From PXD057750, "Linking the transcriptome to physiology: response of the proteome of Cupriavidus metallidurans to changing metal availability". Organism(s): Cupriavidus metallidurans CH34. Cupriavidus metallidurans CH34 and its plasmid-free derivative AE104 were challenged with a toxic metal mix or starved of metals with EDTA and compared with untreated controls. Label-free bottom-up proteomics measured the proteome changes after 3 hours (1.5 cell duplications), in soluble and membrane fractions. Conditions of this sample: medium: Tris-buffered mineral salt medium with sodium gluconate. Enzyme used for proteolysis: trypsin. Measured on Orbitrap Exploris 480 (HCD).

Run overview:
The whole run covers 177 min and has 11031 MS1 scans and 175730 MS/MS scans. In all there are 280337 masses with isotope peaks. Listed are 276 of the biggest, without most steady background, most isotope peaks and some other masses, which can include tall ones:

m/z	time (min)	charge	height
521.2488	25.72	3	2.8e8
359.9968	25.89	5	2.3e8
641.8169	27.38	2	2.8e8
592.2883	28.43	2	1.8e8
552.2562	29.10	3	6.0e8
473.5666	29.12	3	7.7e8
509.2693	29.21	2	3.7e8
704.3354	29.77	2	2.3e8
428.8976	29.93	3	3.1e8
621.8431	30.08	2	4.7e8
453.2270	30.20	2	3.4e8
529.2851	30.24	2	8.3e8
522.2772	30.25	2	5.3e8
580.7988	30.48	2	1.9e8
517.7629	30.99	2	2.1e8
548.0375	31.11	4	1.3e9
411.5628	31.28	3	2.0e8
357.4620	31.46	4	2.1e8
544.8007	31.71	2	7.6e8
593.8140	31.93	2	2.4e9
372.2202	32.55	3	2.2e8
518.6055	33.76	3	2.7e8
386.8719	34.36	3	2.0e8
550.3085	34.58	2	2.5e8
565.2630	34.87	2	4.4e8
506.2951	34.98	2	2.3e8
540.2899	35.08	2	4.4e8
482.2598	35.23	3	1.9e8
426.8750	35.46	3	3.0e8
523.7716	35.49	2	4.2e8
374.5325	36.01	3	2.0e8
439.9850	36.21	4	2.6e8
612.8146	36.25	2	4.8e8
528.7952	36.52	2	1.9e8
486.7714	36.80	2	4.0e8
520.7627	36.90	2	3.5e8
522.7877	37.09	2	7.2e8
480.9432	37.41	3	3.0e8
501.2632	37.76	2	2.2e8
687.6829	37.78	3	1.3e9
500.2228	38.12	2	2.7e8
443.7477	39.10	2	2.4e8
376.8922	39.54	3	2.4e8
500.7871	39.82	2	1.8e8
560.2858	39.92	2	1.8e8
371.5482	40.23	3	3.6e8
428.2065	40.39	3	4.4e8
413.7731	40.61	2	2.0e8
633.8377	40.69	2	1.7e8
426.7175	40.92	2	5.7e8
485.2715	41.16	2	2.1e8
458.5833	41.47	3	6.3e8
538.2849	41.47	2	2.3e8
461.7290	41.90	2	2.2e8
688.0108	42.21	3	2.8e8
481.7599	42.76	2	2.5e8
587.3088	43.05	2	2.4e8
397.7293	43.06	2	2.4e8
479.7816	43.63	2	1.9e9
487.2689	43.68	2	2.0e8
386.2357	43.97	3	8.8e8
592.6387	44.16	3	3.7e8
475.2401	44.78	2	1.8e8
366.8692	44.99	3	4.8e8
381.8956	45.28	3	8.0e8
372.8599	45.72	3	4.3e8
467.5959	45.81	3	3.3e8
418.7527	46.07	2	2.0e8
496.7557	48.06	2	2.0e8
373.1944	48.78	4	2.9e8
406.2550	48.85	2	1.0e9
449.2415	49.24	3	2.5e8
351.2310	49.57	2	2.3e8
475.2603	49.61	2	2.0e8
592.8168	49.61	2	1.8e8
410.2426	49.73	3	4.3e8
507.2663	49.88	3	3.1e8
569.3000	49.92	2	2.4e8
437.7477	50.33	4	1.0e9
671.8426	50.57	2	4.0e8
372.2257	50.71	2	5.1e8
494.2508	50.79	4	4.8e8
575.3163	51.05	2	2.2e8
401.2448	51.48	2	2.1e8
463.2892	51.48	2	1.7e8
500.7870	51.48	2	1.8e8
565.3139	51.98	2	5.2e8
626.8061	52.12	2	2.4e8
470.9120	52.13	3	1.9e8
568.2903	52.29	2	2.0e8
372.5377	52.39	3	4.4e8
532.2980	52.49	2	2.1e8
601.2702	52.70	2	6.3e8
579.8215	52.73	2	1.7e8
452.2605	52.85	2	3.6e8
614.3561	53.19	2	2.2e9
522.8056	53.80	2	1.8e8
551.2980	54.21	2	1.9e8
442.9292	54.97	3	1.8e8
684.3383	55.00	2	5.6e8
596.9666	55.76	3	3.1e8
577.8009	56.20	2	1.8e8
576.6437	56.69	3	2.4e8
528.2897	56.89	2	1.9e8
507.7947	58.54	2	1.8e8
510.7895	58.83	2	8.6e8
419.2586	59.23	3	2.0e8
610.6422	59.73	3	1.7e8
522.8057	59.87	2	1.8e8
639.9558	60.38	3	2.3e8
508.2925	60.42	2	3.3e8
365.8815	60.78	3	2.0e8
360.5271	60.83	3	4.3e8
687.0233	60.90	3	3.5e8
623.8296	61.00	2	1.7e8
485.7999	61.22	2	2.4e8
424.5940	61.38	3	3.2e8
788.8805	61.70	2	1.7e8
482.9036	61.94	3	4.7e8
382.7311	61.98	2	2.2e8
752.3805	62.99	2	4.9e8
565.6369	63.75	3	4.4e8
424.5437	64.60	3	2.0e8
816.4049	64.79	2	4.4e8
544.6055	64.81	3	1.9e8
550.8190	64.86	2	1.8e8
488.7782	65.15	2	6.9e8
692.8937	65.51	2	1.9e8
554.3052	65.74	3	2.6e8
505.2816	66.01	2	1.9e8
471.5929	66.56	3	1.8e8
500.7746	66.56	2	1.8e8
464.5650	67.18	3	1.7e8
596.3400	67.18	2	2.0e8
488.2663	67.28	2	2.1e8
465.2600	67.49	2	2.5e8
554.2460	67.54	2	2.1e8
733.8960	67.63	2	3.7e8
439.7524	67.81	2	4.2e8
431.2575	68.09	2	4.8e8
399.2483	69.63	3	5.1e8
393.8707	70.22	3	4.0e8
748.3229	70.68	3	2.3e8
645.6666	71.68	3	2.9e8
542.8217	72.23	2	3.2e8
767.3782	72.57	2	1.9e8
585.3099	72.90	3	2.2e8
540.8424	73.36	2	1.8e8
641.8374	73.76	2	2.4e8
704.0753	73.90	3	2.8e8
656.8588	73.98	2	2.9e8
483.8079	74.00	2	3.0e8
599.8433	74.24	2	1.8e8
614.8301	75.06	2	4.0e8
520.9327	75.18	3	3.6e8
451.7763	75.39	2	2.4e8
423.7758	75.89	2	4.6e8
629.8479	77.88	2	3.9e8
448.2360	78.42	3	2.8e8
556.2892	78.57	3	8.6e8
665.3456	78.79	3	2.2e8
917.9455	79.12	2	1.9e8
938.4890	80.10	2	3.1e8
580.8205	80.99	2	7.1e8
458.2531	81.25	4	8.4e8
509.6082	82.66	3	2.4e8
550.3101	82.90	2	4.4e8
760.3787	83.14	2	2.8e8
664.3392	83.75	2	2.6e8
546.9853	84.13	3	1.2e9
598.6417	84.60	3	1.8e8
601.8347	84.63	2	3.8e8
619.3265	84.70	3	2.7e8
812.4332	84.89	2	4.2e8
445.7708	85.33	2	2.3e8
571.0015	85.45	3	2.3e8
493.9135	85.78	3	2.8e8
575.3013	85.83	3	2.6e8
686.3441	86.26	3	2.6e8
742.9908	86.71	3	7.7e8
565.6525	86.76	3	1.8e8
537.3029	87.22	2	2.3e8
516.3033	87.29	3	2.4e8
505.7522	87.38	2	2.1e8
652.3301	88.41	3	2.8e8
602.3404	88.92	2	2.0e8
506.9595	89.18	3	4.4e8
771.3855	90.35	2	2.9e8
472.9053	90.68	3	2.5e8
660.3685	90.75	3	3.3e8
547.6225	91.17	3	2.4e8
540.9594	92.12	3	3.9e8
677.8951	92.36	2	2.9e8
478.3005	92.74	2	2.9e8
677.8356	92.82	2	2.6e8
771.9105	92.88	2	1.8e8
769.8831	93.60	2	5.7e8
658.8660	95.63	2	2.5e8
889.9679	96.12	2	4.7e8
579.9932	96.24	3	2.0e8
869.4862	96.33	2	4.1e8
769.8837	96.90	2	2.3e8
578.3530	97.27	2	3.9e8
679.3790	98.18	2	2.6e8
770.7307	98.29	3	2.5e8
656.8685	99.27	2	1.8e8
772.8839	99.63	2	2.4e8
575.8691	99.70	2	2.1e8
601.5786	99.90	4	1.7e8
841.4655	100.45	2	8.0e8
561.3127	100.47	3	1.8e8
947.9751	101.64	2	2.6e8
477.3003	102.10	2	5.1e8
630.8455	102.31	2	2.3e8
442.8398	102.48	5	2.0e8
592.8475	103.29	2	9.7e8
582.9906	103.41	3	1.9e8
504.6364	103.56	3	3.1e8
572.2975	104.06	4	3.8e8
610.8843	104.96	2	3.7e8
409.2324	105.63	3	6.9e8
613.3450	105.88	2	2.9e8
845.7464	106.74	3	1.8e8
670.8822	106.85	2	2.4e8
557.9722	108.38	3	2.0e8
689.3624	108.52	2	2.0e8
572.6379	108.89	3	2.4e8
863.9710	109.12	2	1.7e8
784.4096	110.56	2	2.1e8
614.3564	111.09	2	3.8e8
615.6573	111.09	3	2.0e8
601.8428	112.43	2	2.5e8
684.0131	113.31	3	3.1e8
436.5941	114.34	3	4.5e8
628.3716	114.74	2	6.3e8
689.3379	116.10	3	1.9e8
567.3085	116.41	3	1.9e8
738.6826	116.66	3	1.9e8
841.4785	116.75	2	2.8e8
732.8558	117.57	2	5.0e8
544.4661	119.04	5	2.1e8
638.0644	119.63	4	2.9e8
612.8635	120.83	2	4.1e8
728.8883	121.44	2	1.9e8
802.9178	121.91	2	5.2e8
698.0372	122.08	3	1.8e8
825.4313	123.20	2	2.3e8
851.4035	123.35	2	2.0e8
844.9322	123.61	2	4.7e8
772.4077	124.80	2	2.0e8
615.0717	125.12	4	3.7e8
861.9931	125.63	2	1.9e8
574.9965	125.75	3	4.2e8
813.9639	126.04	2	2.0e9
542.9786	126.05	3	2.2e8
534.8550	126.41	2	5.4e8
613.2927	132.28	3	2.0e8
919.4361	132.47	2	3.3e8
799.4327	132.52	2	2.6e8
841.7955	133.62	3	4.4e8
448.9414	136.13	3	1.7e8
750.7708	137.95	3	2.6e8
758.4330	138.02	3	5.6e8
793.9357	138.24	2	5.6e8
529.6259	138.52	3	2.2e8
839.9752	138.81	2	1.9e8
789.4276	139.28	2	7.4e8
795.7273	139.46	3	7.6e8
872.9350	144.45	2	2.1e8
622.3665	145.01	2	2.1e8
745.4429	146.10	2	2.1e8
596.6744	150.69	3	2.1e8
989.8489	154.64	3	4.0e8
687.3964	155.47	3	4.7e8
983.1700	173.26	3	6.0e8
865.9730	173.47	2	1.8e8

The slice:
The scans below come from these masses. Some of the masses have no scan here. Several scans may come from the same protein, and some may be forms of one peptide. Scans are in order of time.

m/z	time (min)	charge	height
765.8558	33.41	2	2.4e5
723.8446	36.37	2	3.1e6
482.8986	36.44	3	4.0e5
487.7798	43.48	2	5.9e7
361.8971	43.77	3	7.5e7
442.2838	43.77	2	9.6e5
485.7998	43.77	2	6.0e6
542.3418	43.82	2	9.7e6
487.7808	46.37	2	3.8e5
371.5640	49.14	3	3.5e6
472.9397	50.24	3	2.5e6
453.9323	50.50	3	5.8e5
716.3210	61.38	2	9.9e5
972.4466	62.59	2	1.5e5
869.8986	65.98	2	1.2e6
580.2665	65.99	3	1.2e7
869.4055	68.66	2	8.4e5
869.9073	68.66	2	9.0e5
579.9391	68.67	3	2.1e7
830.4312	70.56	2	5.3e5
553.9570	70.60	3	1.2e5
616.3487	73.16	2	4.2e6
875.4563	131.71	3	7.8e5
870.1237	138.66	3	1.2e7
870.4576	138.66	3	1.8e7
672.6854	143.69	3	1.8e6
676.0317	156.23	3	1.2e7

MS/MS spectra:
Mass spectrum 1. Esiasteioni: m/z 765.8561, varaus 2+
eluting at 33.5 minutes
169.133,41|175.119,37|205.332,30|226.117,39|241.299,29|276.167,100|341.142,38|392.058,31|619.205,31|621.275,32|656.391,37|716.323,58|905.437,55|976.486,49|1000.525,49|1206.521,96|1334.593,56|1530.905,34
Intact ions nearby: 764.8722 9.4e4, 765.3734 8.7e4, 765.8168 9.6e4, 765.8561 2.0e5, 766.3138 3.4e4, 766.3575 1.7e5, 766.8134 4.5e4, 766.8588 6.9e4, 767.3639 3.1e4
Top candidate: VPQDDAGNITEDTR
How sure: near certain, 99%
Ions assigned: y1+ 175.119, y2+ 276.167, y5+ 621.275, y8+ 905.437, y9+ 976.486, y11+ 1206.521, y12+ 1334.593, y13++ 716.323, a2+ 169.133, internal-PQ 226.117

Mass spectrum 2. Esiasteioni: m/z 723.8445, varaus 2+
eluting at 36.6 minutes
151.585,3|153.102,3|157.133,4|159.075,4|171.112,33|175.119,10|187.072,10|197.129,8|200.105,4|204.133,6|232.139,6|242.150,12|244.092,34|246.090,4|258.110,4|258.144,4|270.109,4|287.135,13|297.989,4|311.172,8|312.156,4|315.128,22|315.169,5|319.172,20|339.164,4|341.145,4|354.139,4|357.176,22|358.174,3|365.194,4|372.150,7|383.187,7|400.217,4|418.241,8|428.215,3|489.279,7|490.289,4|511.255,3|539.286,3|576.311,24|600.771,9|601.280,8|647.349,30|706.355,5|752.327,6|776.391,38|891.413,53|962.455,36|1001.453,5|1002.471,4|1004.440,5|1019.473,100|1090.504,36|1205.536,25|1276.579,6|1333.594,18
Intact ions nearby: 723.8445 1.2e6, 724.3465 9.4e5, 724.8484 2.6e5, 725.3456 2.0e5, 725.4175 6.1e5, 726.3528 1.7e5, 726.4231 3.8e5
Top candidate: IGADAGADEASAVSGR
How sure: near certain, 99%
Ions assigned: y1+ 175.119, y2+ 232.139, y3+ 319.172, y4+ 418.241, y5+ 489.279, y6+ 576.311, y7+ 647.349, y8+ 776.391, y9+ 891.413, y10+ 962.455, y11+ 1019.473, y12+ 1090.504, y13+ 1205.536, y14+ 1276.579, y15+ 1333.594, b2+ 171.112, b3+ 242.150, b4+ 357.176, b5+ 428.215, y11-H2O+ 1001.453, b2-H2O+ 153.102, b4-H2O+ 339.164, a5+ 400.217, internal-AS 159.075, internal-AD 187.072, internal-GAD 244.092, internal-ADA 258.110, internal-SAV 258.144, internal-GADA 315.128

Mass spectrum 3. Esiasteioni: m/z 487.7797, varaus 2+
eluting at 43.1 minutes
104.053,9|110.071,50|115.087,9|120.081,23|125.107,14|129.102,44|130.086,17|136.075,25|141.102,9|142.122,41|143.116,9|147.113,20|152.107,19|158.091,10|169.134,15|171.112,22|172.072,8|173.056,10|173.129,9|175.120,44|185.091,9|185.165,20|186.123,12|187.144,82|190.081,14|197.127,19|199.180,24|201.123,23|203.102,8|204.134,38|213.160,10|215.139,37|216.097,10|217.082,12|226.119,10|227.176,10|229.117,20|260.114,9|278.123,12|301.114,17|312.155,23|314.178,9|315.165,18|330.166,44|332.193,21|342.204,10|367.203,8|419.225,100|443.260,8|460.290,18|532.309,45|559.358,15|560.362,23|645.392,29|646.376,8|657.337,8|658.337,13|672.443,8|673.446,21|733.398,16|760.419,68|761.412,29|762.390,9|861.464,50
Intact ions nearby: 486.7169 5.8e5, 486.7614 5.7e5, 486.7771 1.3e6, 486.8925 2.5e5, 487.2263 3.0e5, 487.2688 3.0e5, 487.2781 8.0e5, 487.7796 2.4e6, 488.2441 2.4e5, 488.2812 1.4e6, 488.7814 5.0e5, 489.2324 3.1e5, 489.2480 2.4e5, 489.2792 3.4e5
Top candidate: LTDLISQGK
How sure: near certain, 99%
Ions assigned: y1+ 147.113, y2+ 204.134, y3+ 332.193, y4+ 419.225, y5+ 532.309, y6+ 645.392, y7+ 760.419, y8+ 861.464, b2+ 215.139, b3+ 330.166, y1-H2O+ 129.102, y1-NH3+ 130.086, y2-H2O+ 186.123, y3-NH3+ 315.165, b2-H2O+ 197.127, b3-H2O+ 312.155, a2+ 187.144, internal-IS-CO 173.129, internal-LI-CO 199.180, internal-IS 201.123, internal-SQ 216.097, internal-TD 217.082, internal-LI 227.176, internal-DL 229.117, internal-DLI 342.204
Probably mixed in: DGQLVVVSR/2 at m/z 486.78, with b2+ 173.056, y1+ 175.120, b3+ 301.114, y4+ 460.290, y5+ 559.358, y6+ 672.443

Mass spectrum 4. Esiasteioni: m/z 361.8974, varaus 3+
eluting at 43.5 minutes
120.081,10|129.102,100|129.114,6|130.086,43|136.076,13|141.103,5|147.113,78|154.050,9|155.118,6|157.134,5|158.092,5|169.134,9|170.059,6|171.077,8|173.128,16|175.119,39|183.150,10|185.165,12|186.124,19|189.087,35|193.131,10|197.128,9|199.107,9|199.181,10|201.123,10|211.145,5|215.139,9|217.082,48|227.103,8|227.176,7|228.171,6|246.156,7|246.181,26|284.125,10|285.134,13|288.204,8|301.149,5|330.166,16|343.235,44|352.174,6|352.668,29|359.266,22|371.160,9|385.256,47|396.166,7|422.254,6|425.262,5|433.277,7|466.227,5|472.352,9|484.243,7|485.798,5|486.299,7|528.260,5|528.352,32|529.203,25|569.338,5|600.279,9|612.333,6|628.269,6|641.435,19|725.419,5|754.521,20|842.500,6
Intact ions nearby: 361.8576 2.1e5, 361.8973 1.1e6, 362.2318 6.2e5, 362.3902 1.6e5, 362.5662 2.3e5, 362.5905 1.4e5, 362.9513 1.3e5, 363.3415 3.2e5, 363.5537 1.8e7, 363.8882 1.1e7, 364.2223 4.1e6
Top candidate: LSELLGKPVK
How sure: near certain, 99%
Ions assigned: y1+ 147.113, y2+ 246.181, y3+ 343.235, y5+ 528.352, y6+ 641.435, y7+ 754.521, y9++ 485.798, b2+ 201.123, b3+ 330.166, y1-H2O+ 129.102, y1-NH3+ 130.086, y2-H2O+ 228.171, y8-H2O++ 433.277, a2+ 173.128

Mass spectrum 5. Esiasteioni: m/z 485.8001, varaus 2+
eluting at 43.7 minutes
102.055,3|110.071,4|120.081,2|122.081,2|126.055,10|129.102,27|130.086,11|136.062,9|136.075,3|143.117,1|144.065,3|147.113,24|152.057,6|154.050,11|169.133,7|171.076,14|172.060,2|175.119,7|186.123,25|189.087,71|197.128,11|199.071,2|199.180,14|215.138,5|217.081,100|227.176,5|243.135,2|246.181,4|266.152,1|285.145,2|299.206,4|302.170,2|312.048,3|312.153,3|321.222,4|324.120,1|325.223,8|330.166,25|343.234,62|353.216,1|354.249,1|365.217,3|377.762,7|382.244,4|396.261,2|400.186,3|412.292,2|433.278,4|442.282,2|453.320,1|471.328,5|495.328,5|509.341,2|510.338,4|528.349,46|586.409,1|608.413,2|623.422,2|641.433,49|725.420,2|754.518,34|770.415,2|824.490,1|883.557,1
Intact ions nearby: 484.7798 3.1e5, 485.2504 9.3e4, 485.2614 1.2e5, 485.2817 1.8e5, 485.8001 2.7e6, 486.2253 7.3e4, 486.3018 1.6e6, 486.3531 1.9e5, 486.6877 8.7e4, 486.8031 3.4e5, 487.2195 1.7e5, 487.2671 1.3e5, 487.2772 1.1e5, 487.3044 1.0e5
Against scan 4, this peptide measures about 113.08 Da lighter. The two peak together, so the shorter may have broken off the longer in the ion source. The peaks in common include scan 4's y1+, y2+, y3+, y5+, y6+ and y7+. Moved by the same mass: scan 4's b3+ to 217.081 (b2+ here).
Top candidate: SELLGKPVK
How sure: near certain, 99%
Ions assigned: y1+ 147.113, y2+ 246.181, y3+ 343.234, y4+ 471.328, y5+ 528.349, y6+ 641.433, y6++ 321.222, y7+ 754.518, y7++ 377.762, y8+ 883.557, y8++ 442.282, b2+ 217.081, b3+ 330.166, b7+ 725.420, b8+ 824.490, y1-H2O+ 129.102, y1-NH3+ 130.086, y3-H2O+ 325.223, y4-H2O+ 453.320, y8-H2O++ 433.278, b2-H2O+ 199.071, b3-H2O+ 312.153, a2+ 189.087, a3+ 302.170, internal-PV-CO 169.133, internal-GK 186.123, internal-PV 197.128, internal-LL-CO 199.180, internal-EL-CO 215.138, internal-LL 227.176, internal-EL 243.135, internal-LGK 299.206, internal-GKPV 382.244, internal-LGKP 396.261, internal-LLGK 412.292, E immonium 102.055

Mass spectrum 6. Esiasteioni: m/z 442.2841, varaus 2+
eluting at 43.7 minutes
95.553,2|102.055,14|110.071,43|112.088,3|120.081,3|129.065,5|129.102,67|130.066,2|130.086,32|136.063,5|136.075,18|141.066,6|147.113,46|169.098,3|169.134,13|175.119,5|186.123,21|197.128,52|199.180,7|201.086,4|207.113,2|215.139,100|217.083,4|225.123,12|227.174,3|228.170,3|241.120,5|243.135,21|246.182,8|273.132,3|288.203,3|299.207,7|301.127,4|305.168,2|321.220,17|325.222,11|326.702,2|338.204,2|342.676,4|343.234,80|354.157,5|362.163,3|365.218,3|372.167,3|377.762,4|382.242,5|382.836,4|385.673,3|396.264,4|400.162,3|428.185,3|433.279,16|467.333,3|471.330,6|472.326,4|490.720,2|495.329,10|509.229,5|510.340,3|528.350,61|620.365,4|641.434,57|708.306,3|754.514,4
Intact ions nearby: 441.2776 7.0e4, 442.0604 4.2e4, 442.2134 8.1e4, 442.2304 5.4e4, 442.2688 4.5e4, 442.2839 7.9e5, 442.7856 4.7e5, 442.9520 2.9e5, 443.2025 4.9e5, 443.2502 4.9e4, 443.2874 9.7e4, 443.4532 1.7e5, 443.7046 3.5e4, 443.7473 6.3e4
Against scan 5, this peptide measures about 87.03 Da lighter. The two peak together, so the shorter may have broken off the longer in the ion source. Recurring here: that scan's y2+, y3+, y4+, y5+, y6+, y6++, y7+ and y7++. Shifted by that mass: scan 5's b3+ to 243.135 (b2+ here).
Top candidate: ELLGKPVK
How sure: near certain, 99%
Ions assigned: y1+ 147.113, y2+ 246.182, y3+ 343.234, y4+ 471.330, y5+ 528.350, y6+ 641.434, y6++ 321.220, y7+ 754.514, y7++ 377.762, b2+ 243.135, y1-H2O+ 129.102, y1-NH3+ 130.086, y2-H2O+ 228.170, y3-H2O+ 325.222, b2-H2O+ 225.123, b3-H2O+ 338.204, a1+ 102.055, a2+ 215.139, precursor-H2O++ 433.279, internal-PV-CO 169.134, internal-GK 186.123, internal-PV 197.128, internal-LL-CO 199.180, internal-LL 227.174, internal-LGK 299.207, internal-GKPV 382.242

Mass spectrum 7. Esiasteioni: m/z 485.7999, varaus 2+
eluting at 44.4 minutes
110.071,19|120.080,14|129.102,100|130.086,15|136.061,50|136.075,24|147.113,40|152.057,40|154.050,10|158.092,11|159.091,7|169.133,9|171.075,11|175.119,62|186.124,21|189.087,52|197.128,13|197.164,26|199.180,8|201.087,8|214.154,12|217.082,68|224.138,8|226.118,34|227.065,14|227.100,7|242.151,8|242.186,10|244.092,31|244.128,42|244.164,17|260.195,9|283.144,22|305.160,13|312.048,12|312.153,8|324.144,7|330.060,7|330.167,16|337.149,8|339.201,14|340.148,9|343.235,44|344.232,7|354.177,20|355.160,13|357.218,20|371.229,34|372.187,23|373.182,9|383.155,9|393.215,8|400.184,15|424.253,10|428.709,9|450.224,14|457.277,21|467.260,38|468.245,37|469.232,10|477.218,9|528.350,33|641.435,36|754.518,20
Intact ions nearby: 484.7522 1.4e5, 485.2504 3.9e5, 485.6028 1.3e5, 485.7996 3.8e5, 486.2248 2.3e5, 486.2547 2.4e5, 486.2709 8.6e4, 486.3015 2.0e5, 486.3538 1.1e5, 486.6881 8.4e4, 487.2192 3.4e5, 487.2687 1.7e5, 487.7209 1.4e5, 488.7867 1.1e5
Same precursor as scan 5. Recurring here: scan 5's b2+, b3+, y1+, y3+, y5+, y6+ and y7+.
Top candidate: SELLGKPVK
How sure: near certain, 99%
Ions assigned: y1+ 147.113, y3+ 343.235, y5+ 528.350, y6+ 641.435, y7+ 754.518, b2+ 217.082, b3+ 330.167, y1-H2O+ 129.102, y1-NH3+ 130.086, b3-H2O+ 312.153, a2+ 189.087

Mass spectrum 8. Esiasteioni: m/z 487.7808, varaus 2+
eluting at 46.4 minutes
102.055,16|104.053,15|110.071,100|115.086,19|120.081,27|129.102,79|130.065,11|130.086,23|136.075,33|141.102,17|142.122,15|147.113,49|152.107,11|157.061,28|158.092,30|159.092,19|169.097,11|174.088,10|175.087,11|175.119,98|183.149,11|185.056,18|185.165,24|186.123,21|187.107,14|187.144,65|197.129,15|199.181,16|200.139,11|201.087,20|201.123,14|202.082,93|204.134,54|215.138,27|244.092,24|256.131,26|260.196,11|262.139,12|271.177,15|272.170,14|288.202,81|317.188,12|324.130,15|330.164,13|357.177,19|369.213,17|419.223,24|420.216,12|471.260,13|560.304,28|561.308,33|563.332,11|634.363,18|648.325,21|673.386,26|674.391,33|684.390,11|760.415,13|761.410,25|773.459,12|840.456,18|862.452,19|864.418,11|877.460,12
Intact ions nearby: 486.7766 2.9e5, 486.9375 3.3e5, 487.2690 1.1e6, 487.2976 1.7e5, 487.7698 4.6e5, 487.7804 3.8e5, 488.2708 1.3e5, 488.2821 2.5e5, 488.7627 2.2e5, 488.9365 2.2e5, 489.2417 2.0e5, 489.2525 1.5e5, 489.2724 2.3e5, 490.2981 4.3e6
The same precursor as scan 3, but 3 min later. The peaks in common include scan 3's b2+, b3+, y1+, y2+, y4+ and y7+.
Top candidate: LTDLISQGK
How sure: very likely, 95%
Ions assigned: y1+ 147.113, y2+ 204.134, y4+ 419.223, y7+ 760.415, b2+ 215.138, b3+ 330.164, y1-H2O+ 129.102, y1-NH3+ 130.086, y2-H2O+ 186.123, y2-NH3+ 187.107, b2-H2O+ 197.129, a2+ 187.144

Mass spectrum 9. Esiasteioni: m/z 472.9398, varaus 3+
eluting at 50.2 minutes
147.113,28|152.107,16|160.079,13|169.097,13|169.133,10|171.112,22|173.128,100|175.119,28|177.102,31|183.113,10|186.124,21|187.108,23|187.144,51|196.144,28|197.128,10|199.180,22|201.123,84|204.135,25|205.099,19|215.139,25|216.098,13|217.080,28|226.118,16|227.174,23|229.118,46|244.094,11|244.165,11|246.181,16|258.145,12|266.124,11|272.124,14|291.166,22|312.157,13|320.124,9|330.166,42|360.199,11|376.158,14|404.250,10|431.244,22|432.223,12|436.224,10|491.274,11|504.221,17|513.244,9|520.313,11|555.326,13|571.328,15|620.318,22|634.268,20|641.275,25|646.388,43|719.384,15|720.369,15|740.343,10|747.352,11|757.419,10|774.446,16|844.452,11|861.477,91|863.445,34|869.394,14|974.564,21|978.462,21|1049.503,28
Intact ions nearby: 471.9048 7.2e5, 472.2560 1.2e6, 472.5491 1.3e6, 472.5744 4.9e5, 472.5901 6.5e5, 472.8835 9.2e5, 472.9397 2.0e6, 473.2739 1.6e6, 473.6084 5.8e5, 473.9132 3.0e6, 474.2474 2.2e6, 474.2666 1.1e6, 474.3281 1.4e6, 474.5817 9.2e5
Against scan 8, the neutral mass is about 442.25 Da heavier. Shared peaks include scan 8's b2+, b3+, y1+ and y2+. Shifted by that mass: scan 8's y4+ to 861.477 (y8+ here).
Top candidate: LTDLISQGK(cam)ISGK
How sure: likely, 75%
Ions assigned: y1+ 147.113, y2+ 204.135, y3+ 291.166, y4+ 404.250, y6+ 646.388, y7+ 774.446, y8+ 861.477, y8++ 431.244, y9+ 974.564, b2+ 215.139, b3+ 330.166, y2-H2O+ 186.124, y2-NH3+ 187.108, y7-NH3+ 757.419, y8-NH3+ 844.452, b2-H2O+ 197.128, b3-H2O+ 312.157, a2+ 187.144, internal-ISG 258.145

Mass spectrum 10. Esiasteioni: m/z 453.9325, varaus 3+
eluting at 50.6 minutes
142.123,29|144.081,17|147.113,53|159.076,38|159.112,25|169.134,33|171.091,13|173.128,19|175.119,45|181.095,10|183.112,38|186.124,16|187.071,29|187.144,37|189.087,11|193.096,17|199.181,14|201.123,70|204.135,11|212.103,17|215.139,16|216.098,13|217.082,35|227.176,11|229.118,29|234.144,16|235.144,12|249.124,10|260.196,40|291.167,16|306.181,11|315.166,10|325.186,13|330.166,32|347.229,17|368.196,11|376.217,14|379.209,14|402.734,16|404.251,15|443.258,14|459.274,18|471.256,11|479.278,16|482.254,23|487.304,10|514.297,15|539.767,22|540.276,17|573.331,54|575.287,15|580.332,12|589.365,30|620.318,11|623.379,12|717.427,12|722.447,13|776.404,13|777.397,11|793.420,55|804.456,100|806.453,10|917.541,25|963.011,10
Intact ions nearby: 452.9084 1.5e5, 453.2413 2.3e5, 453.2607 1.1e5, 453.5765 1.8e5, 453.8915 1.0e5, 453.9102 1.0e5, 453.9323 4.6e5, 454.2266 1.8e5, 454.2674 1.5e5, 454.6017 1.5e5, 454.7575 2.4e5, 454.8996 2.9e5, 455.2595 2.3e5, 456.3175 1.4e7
Against scan 8, the neutral mass is about 385.23 Da heavier. The peaks in common include that scan's b2+, b3+, y1+ and y2+. Shifted by that mass: that scan's y4+ to 804.456 (y8+ here).
Top candidate: LTDLISQGKISGK
How sure: near certain, 99%
Ions assigned: y1+ 147.113, y2+ 204.135, y3+ 291.167, y4+ 404.251, y6+ 589.365, y7+ 717.427, y8+ 804.456, y8++ 402.734, y9+ 917.541, y9++ 459.274, y11++ 573.331, b2+ 215.139, b3+ 330.166, y2-H2O+ 186.124, a2+ 187.144

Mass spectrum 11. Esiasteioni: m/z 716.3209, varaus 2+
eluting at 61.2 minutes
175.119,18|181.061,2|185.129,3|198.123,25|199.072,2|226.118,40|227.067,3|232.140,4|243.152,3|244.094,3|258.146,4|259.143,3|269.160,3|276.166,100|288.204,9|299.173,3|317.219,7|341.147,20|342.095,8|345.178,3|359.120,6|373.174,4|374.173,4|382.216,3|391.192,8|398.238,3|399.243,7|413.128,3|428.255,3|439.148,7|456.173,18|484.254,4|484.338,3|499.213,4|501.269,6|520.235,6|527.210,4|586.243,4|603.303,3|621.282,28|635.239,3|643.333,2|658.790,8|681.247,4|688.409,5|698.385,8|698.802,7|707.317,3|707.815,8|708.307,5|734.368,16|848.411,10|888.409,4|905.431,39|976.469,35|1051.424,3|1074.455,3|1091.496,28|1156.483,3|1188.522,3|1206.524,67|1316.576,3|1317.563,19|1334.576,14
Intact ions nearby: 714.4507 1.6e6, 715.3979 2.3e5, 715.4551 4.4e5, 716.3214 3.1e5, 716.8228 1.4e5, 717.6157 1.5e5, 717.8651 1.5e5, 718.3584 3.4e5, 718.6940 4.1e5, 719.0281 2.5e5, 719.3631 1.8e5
Against scan 1, the neutral mass is about 99.07 Da lighter. The peaks in common include scan 1's y1+, y2+, y5+, y8+, y9+, y11+ and y12+.
Top candidate: PQDDAGNITEDTR
How sure: near certain, 99%
Ions assigned: y1+ 175.119, y2+ 276.166, y3+ 391.192, y4+ 520.235, y5+ 621.282, y6+ 734.368, y7+ 848.411, y8+ 905.431, y9+ 976.469, y10+ 1091.496, y11+ 1206.524, y12+ 1334.576, b2+ 226.118, b3+ 341.147, b4+ 456.173, b5+ 527.210, b11+ 1156.483, y2-NH3+ 259.143, y8-NH3+ 888.409, y11-H2O+ 1188.522, y12-H2O+ 1316.576, y12-NH3+ 1317.563, y12-H2O++ 658.790, b4-NH3+ 439.148, b7-NH3+ 681.247, a2+ 198.123, a5+ 499.213, precursor-H2O++ 707.317, internal-QD 244.094, internal-QDD 359.120

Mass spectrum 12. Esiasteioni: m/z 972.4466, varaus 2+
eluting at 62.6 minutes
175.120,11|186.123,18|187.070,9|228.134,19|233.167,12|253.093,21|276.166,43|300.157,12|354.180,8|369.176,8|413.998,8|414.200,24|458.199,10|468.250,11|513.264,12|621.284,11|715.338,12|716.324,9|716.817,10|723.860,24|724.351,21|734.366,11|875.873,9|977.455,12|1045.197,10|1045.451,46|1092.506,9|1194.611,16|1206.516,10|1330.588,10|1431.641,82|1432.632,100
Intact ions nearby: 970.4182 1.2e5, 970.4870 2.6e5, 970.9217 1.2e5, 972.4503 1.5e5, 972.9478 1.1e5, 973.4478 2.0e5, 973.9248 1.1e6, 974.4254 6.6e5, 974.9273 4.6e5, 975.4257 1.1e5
Relative to scan 1, the neutral mass is about 413.18 Da heavier. The peaks in common include scan 1's y1+, y2+, y5+, y11+ and y13++.
Top candidate: ADLNVPQDDAGNITEDTR
How sure: near certain, 99%
Ions assigned: y1+ 175.120, y2+ 276.166, y5+ 621.284, y6+ 734.366, y11+ 1206.516, y13+ 1431.641, y13++ 716.324, b2+ 187.070, b3+ 300.157, b4+ 414.200, b5+ 513.264

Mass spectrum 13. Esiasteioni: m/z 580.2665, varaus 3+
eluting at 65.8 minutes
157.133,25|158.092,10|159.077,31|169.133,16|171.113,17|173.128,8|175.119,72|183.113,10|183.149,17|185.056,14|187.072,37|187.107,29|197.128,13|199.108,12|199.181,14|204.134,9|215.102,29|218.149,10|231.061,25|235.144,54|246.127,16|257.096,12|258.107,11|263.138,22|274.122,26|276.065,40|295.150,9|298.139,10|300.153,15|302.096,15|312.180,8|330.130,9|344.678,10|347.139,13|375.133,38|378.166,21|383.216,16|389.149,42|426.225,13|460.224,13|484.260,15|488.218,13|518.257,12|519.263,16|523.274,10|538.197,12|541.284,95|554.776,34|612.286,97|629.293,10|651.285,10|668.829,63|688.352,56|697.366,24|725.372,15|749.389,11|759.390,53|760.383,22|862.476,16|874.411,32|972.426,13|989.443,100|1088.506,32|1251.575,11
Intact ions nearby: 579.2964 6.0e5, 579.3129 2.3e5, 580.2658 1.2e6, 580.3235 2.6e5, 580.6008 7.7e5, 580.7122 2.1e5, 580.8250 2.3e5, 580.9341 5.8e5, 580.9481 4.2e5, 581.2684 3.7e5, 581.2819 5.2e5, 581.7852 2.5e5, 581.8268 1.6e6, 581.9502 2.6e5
Top candidate: LC(cam)DVYVN(deam)DAFGTAHR
How sure: near certain, 99%
Ions assigned: y1+ 175.119, y2+ 312.180, y3+ 383.216, y4+ 484.260, y5+ 541.284, y6+ 688.352, y6++ 344.678, y7+ 759.390, y8+ 874.411, y9+ 989.443, y10+ 1088.506, y11+ 1251.575, b2+ 274.122, b3+ 389.149, b4+ 488.218, b5+ 651.285, y1-NH3+ 158.092, y2-NH3+ 295.150, y5-H2O+ 523.274, y9-NH3+ 972.426, a2+ 246.127, a4+ 460.224, internal-GT 159.077, internal-DA 187.072, internal-DV-CO 187.107, internal-DV 215.102, internal-N(deam)D 231.061, internal-VY-CO 235.144, internal-VY 263.138, internal-C(cam)D 276.065, internal-N(deam)DA 302.096, internal-VN(deam)D 330.130, internal-C(cam)DV 375.133, internal-DVY 378.166, internal-C(cam)DVY 538.197

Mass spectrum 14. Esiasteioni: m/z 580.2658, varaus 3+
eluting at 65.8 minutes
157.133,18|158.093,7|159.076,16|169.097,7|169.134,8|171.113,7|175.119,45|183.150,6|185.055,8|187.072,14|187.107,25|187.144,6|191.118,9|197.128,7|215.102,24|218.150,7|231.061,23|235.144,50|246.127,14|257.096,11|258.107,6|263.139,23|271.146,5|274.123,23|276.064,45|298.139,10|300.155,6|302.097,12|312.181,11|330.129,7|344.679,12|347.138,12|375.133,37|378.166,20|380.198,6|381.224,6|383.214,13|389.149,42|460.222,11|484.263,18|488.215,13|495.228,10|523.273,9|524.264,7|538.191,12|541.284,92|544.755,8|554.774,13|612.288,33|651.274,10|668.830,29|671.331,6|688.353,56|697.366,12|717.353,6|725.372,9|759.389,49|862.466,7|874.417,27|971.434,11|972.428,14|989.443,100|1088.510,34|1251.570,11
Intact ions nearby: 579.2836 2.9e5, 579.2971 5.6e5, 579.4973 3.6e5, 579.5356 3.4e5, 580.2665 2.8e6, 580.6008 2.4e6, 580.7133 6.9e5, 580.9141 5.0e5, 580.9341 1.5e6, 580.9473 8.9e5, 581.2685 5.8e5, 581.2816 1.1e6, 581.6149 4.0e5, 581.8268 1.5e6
The same precursor as scan 13 and at about the same time. The peaks in common include that scan's y5+, y6+, y6++, y7+, y8+, y9+, y10+ and y11+.
Top candidate: LC(cam)DVYVN(deam)DAFGTAHR
How sure: near certain, 99%
Ions assigned: y1+ 175.119, y2+ 312.181, y3+ 383.214, y4+ 484.263, y5+ 541.284, y5++ 271.146, y6+ 688.353, y6++ 344.679, y7+ 759.389, y7++ 380.198, y8+ 874.417, y9+ 989.443, y9++ 495.228, y10+ 1088.510, y10++ 544.755, y11+ 1251.570, b2+ 274.123, b3+ 389.149, b4+ 488.215, b5+ 651.274, y1-NH3+ 158.093, y5-H2O+ 523.273, y6-NH3+ 671.331, y9-H2O+ 971.434, a2+ 246.127, a4+ 460.222, internal-GT 159.076, internal-DA 187.072, internal-DV-CO 187.107, internal-DV 215.102, internal-N(deam)D 231.061, internal-VY-CO 235.144, internal-VY 263.139, internal-C(cam)D 276.064, internal-N(deam)DA 302.097, internal-VN(deam)D 330.129, internal-C(cam)DV 375.133, internal-DVY 378.166

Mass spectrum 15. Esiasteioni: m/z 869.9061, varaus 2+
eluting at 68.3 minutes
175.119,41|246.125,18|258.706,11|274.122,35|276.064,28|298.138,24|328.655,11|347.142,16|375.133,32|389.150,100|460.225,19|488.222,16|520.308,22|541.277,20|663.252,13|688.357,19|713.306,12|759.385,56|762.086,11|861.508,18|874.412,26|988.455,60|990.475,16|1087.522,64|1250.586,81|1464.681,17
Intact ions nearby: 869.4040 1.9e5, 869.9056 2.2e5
Top candidate: LC(cam)DVYVNDAFGTAHR with an M+1 precursor
How sure: near certain, 99%
Ions assigned: y1+ 175.119, y5+ 541.277, y6+ 688.357, y7+ 759.385, y8+ 874.412, y9+ 988.455, y10+ 1087.522, y11+ 1250.586, y13+ 1464.681, b2+ 274.122, b3+ 389.150, b4+ 488.222, a2+ 246.125, internal-C(cam)D 276.064, internal-C(cam)DV 375.133

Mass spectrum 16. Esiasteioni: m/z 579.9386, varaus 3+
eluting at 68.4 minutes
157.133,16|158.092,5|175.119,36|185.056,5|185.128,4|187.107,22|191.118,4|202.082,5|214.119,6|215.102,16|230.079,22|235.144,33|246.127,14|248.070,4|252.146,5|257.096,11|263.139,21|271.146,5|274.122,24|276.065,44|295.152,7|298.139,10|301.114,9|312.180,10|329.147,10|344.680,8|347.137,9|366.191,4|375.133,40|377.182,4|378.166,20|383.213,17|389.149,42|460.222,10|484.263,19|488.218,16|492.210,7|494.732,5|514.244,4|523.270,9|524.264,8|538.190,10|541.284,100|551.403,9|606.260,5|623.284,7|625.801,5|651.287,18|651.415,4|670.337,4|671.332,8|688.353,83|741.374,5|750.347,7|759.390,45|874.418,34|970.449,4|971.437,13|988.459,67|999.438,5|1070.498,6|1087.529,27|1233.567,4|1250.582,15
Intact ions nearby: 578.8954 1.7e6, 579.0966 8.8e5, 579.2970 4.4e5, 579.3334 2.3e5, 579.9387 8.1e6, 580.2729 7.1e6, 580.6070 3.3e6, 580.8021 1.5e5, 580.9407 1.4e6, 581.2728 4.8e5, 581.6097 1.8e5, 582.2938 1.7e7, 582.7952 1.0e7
Relative to scan 14, this peptide measures about 0.98 Da lighter. Recurring here: scan 14's y3+, y4+, y5+, y5++, y6+, y6++, y7+ and y8+. Shifted by that mass, divided by the ion's charge: scan 14's y9+ to 988.459, y9++ to 494.732, y10+ to 1087.529, y11+ to 1250.582.
Top candidate: LC(cam)DVYVNDAFGTAHR
How sure: near certain, 99%
Ions assigned: y1+ 175.119, y2+ 312.180, y3+ 383.213, y4+ 484.263, y5+ 541.284, y5++ 271.146, y6+ 688.353, y6++ 344.680, y7+ 759.390, y8+ 874.418, y9+ 988.459, y9++ 494.732, y10+ 1087.529, y11+ 1250.582, y11++ 625.801, b2+ 274.122, b3+ 389.149, b4+ 488.218, b5+ 651.287, b6+ 750.347, y1-NH3+ 158.092, y2-NH3+ 295.152, y3-NH3+ 366.191, y5-H2O+ 523.270, y6-H2O+ 670.337, y6-NH3+ 671.332, y7-H2O+ 741.374, y9-H2O+ 970.449, y9-NH3+ 971.437, y10-NH3+ 1070.498, y11-NH3+ 1233.567, a2+ 246.127, a4+ 460.222, a5+ 623.284, internal-DV-CO 187.107, internal-ND-CO 202.082, internal-VN 214.119, internal-DV 215.102, internal-ND 230.079, internal-VY-CO 235.144, internal-C(cam)D-CO 248.070, internal-VY 263.139, internal-C(cam)D 276.065, internal-NDA 301.114, internal-VND 329.147, internal-C(cam)DV 375.133, internal-YVN 377.182, internal-DVY 378.166, internal-YVND 492.210

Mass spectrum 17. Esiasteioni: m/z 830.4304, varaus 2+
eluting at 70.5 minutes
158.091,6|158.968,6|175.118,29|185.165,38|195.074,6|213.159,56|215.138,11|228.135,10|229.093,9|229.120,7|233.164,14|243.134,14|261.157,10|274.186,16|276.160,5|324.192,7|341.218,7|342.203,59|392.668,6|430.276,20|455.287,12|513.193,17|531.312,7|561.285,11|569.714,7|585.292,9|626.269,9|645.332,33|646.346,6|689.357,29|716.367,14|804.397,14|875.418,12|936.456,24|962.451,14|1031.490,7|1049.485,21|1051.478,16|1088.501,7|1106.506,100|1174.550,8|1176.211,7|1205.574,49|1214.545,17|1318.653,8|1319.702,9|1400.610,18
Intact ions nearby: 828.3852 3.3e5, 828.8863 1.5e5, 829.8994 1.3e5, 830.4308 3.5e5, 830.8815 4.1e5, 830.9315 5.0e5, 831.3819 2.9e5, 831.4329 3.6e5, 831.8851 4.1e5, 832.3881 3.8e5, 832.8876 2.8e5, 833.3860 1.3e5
Top candidate: LVEIVGSSADGSDAAIR
How sure: near certain, 99%
Ions assigned: y1+ 175.118, y4+ 430.276, y7+ 689.357, y9+ 875.418, y10+ 962.451, y11+ 1049.485, y12+ 1106.506, y13+ 1205.574, y14+ 1318.653, b2+ 213.159, b3+ 342.203, b4+ 455.287, y1-NH3+ 158.091, y12-H2O+ 1088.501, b3-H2O+ 324.192, a2+ 185.165, internal-EI-CO 215.138, internal-VE 229.120, internal-EI 243.134

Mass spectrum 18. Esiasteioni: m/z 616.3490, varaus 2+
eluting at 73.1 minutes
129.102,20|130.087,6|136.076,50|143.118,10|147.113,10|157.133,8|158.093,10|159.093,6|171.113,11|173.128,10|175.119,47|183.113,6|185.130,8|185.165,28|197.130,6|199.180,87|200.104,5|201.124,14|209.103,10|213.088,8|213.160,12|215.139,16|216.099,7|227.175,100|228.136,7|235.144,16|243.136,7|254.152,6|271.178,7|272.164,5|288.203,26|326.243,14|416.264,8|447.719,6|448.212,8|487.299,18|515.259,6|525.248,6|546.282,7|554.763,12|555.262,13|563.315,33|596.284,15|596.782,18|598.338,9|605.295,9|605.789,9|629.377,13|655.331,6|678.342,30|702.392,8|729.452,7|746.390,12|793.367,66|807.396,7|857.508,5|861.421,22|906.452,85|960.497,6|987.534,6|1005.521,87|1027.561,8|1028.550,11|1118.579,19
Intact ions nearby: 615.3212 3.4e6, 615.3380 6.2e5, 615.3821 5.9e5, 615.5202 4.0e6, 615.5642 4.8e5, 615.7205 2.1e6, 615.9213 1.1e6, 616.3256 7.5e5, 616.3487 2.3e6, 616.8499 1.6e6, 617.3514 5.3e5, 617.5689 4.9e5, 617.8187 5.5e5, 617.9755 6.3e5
Top candidate: ILVIDDSSTIR
How sure: near certain, 99%
Ions assigned: y1+ 175.119, y2+ 288.203, y5+ 563.315, y6+ 678.342, y7+ 793.367, y8+ 906.452, y9+ 1005.521, b2+ 227.175, b3+ 326.243, y1-NH3+ 158.093, y2-NH3+ 271.178, a2+ 199.180, internal-LV-CO 185.165, internal-TI-H2O 197.130, internal-LV 213.160, internal-TI 215.139

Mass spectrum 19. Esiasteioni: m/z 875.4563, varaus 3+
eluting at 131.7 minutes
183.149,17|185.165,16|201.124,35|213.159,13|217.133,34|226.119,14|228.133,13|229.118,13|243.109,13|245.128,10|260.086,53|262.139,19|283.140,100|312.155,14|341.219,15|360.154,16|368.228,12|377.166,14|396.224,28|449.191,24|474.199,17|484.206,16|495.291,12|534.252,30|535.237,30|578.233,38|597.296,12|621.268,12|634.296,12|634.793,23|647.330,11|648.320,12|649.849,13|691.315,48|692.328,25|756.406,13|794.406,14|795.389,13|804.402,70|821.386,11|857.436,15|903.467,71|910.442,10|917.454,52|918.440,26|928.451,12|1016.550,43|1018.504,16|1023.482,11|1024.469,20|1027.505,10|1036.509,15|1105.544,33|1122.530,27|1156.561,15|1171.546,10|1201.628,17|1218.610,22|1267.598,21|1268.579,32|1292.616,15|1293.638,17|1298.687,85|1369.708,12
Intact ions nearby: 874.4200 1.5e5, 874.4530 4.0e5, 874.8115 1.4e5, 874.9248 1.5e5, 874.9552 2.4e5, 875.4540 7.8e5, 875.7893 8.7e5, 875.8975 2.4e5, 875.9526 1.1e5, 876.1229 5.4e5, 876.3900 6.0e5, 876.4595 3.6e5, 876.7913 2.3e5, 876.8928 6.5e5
Top candidate: LVQNW(ox)VDGVEVAPGQIVLLENC(cam)R
How sure: likely, 70%
Ions assigned: y3+ 449.191, y4+ 578.233, y5+ 691.315, y6+ 804.402, y7+ 903.467, y8+ 1016.550, y10+ 1201.628, y11+ 1298.687, y11++ 649.849, y12+ 1369.708, b2+ 213.159, b3+ 341.219, b6+ 756.406, b8+ 928.451, b9+ 1027.505, b10+ 1156.561, b8-H2O+ 910.442, a2+ 185.165, internal-APG 226.119, internal-PGQ 283.140, internal-PGQI 396.224, internal-W(ox)VDG 474.199, internal-PGQIV 495.291

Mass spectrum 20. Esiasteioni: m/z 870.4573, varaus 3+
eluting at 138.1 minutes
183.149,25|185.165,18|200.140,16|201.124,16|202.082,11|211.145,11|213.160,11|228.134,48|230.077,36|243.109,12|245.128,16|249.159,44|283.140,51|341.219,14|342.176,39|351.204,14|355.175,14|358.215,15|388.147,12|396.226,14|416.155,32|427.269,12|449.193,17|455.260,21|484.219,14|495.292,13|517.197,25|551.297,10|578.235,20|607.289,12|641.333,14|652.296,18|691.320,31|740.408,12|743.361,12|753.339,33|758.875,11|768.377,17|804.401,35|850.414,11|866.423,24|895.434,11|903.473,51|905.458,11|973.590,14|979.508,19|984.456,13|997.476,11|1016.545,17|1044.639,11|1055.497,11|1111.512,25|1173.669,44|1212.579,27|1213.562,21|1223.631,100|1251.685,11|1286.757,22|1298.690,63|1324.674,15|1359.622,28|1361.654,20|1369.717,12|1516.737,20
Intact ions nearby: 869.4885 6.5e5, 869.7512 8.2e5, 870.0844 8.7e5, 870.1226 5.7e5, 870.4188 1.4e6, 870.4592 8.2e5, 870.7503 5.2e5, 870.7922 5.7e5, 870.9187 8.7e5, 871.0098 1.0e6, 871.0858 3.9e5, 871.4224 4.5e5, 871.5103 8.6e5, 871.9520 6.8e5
Top candidate: LVQNWVDGVEVAPGQIVLLENC(cam)R with an M+1 precursor
How sure: near certain, 99%
Ions assigned: y3+ 449.193, y4+ 578.235, y5+ 691.320, y6+ 804.401, y7+ 903.473, y8+ 1016.545, y11+ 1298.690, y12+ 1369.717, b2+ 213.160, b3+ 341.219, b4+ 455.260, b5+ 641.333, b6+ 740.408, b8-NH3+ 895.434, a2+ 185.165, a4+ 427.269, internal-PGQ 283.140, internal-VQN 342.176, internal-PGQI 396.226, internal-PGQIV 495.292

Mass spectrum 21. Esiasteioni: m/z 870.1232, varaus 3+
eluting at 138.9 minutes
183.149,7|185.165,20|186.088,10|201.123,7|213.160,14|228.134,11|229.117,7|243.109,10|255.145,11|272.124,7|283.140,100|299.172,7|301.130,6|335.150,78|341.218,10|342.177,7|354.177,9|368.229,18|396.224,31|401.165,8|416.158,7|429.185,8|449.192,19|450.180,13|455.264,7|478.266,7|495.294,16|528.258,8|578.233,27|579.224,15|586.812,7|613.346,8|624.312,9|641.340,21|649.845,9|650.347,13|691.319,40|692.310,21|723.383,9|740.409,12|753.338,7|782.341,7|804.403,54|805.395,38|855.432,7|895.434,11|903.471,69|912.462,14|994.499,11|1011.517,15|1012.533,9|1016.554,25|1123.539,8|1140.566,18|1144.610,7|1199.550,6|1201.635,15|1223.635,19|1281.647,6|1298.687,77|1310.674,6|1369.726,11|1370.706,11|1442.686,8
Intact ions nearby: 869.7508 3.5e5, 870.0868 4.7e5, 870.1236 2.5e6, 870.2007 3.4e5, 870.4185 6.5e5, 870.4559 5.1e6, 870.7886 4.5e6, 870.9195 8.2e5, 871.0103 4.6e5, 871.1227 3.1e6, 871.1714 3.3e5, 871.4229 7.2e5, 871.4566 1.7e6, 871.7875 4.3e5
Top candidate: LVQNWVDGVEVAPGQIVLLENC(cam)R
How sure: near certain, 99%
Ions assigned: y2+ 335.150, y3+ 449.192, y4+ 578.233, y5+ 691.319, y6+ 804.403, y7+ 903.471, y8+ 1016.554, y9+ 1144.610, y10+ 1201.635, y11+ 1298.687, y11++ 649.845, y12+ 1369.726, b2+ 213.160, b3+ 341.218, b4+ 455.264, b5+ 641.340, b6+ 740.409, b7+ 855.432, b8+ 912.462, b9+ 1011.517, b10+ 1140.566, b12+ 1310.674, b5-NH3+ 624.312, b6-NH3+ 723.383, b8-NH3+ 895.434, b9-NH3+ 994.499, b10-NH3+ 1123.539, a2+ 185.165, a5+ 613.346, internal-GQ 186.088, internal-VE-CO 201.123, internal-VQ 228.134, internal-VE 229.117, internal-QN 243.109, internal-VDG 272.124, internal-PGQ 283.140, internal-GQI 299.172, internal-NW 301.130, internal-VQN 342.177, internal-APGQ 354.177, internal-PGQI 396.224, internal-DGVE 401.165, internal-QNW 429.185, internal-PGQIV 495.294, internal-VQNW 528.258, y11++ 13C 650.347

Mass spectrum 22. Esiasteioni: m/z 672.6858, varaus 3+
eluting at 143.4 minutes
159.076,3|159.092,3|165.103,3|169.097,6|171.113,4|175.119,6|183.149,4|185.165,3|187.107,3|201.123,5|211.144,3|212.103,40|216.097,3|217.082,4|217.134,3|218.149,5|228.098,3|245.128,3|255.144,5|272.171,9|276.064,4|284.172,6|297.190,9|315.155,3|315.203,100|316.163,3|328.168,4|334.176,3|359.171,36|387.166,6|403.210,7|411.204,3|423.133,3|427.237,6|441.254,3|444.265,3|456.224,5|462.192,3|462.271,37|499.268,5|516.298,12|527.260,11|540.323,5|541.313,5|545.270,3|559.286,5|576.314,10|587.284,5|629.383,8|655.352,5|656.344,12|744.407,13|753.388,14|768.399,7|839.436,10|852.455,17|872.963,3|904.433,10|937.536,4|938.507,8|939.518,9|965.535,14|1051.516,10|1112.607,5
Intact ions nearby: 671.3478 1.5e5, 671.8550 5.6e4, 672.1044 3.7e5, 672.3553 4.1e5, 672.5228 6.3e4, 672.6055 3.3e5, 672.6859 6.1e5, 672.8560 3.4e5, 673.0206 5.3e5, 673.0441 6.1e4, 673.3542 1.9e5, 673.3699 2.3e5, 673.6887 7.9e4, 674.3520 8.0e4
Top candidate: VGDLRPDVIFC(cam)DILMPR
How sure: near certain, 99%
Ions assigned: y1+ 175.119, y2+ 272.171, y3+ 403.210, y4+ 516.298, y5+ 629.383, y6+ 744.407, y7+ 904.433, y8+ 1051.516, y14++ 872.963, b5+ 541.313, b7+ 753.388, b8+ 852.455, b9+ 965.535, b10+ 1112.607, y2-NH3+ 255.144, y4-NH3+ 499.268, internal-FC(cam)D 423.133
Probably mixed in: LPMVVLTNAYSASASEIVAGALQDHK/4 at m/z 672.10, with b2+ 211.144, y2+ 284.172, b4+ 441.254, y4+ 527.260, b5+ 540.323, y7+ 768.399, y8+ 839.436, y9+ 938.507

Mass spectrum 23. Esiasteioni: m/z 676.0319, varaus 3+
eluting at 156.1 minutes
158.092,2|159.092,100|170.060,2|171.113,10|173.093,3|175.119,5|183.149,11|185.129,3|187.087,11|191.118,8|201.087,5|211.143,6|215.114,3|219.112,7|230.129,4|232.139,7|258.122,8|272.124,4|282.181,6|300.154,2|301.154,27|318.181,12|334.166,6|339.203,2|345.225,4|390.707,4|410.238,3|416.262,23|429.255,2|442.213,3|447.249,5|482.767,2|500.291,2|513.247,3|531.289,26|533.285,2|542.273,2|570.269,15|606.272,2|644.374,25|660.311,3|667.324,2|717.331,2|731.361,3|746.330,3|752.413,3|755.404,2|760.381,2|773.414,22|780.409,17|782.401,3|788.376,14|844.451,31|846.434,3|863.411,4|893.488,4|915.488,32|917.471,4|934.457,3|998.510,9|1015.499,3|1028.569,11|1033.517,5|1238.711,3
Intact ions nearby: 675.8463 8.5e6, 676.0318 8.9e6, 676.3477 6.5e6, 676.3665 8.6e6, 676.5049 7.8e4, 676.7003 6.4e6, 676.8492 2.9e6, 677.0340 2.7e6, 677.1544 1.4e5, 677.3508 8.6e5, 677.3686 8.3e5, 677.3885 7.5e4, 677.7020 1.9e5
Top candidate: FAPIAC(cam)AGPLLAAEIDALGR
How sure: near certain, 99%
Ions assigned: y1+ 175.119, y2+ 232.139, y3+ 345.225, y4+ 416.262, y5+ 531.289, y6+ 644.374, y7+ 773.414, y8+ 844.451, y9+ 915.488, y10+ 1028.569, y12+ 1238.711, b2+ 219.112, b4+ 429.255, b5+ 500.291, b6+ 660.311, b7+ 731.361, b8+ 788.376, b10+ 998.510, y1-NH3+ 158.092, y2-NH3+ 215.114, y7-H2O+ 755.404, a2+ 191.118, a8+ 760.381, internal-LG 171.113, internal-AE-CO 173.093, internal-PI-CO 183.149, internal-IA 185.129, internal-AE 201.087, internal-PI 211.143, internal-AAE 272.124, internal-API 282.181, internal-IDA 300.154, internal-AGPL 339.203, internal-PIAC(cam) 442.213, internal-PIAC(cam)A 513.247, internal-PIAC(cam)AG 570.269

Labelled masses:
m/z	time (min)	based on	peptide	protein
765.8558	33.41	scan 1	VPQDDAGNITEDTR	pgk2
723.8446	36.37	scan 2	IGADAGADEASAVSGR	pilG
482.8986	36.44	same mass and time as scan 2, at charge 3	IGADAGADEASAVSGR	pilG
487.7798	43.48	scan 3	LTDLISQGK	pgk2
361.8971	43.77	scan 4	LSELLGKPVK	pgk2
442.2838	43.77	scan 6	ELLGKPVK	pgk2
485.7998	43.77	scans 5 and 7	SELLGKPVK	pgk2
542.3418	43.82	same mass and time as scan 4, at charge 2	LSELLGKPVK	pgk2
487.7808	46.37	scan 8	LTDLISQGK	pgk2
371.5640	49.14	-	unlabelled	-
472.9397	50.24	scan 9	LTDLISQGK(cam)ISGK (uncertain)	pgk2, if the peptide is right
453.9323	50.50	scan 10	LTDLISQGKISGK	pgk2
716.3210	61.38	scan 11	PQDDAGNITEDTR	pgk2
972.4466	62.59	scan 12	ADLNVPQDDAGNITEDTR	pgk2
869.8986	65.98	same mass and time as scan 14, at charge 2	LC(cam)DVYVN(deam)DAFGTAHR	pgk2
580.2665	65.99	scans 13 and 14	LC(cam)DVYVN(deam)DAFGTAHR	pgk2
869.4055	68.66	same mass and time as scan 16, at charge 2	LC(cam)DVYVNDAFGTAHR	pgk2
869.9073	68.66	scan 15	LC(cam)DVYVNDAFGTAHR with an M+1 precursor	pgk2
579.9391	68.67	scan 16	LC(cam)DVYVNDAFGTAHR	pgk2
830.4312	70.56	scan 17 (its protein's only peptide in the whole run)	LVEIVGSSADGSDAAIR	Dodecin domain-containing protein (Q1LH57) (rests on one peptide)
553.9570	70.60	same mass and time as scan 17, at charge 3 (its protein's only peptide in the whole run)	LVEIVGSSADGSDAAIR	Dodecin domain-containing protein (Q1LH57) (rests on one peptide)
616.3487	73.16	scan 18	ILVIDDSSTIR	pilG
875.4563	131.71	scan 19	LVQNW(ox)VDGVEVAPGQIVLLENC(cam)R (uncertain)	pgk2, if the peptide is right
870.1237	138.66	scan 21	LVQNWVDGVEVAPGQIVLLENC(cam)R	pgk2
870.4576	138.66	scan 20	LVQNWVDGVEVAPGQIVLLENC(cam)R with an M+1 precursor	pgk2
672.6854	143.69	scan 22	VGDLRPDVIFC(cam)DILMPR	pilG
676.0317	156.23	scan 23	FAPIAC(cam)AGPLLAAEIDALGR	pgk2

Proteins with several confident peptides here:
- Scans 1, 3, 4, 5, 6, 7, 8, 10, 11, 12, 13, 14, 15, 16, 20, 21 and 23: 11 peptides of Phosphoglycerate kinase (pgk2, Q1LR39). These scans cover residues 27-39, 45-62, 107-139, 158-172 and 183-202 of its 418 residues. Scans 9 and 19 may belong here too.
- Scans 2, 18 and 22: 3 peptides of Type IV pilus response regulator PilG (pilG, Q1LQM1). These scans cover residues 18-33, 39-49 and 76-92 of its 167 residues.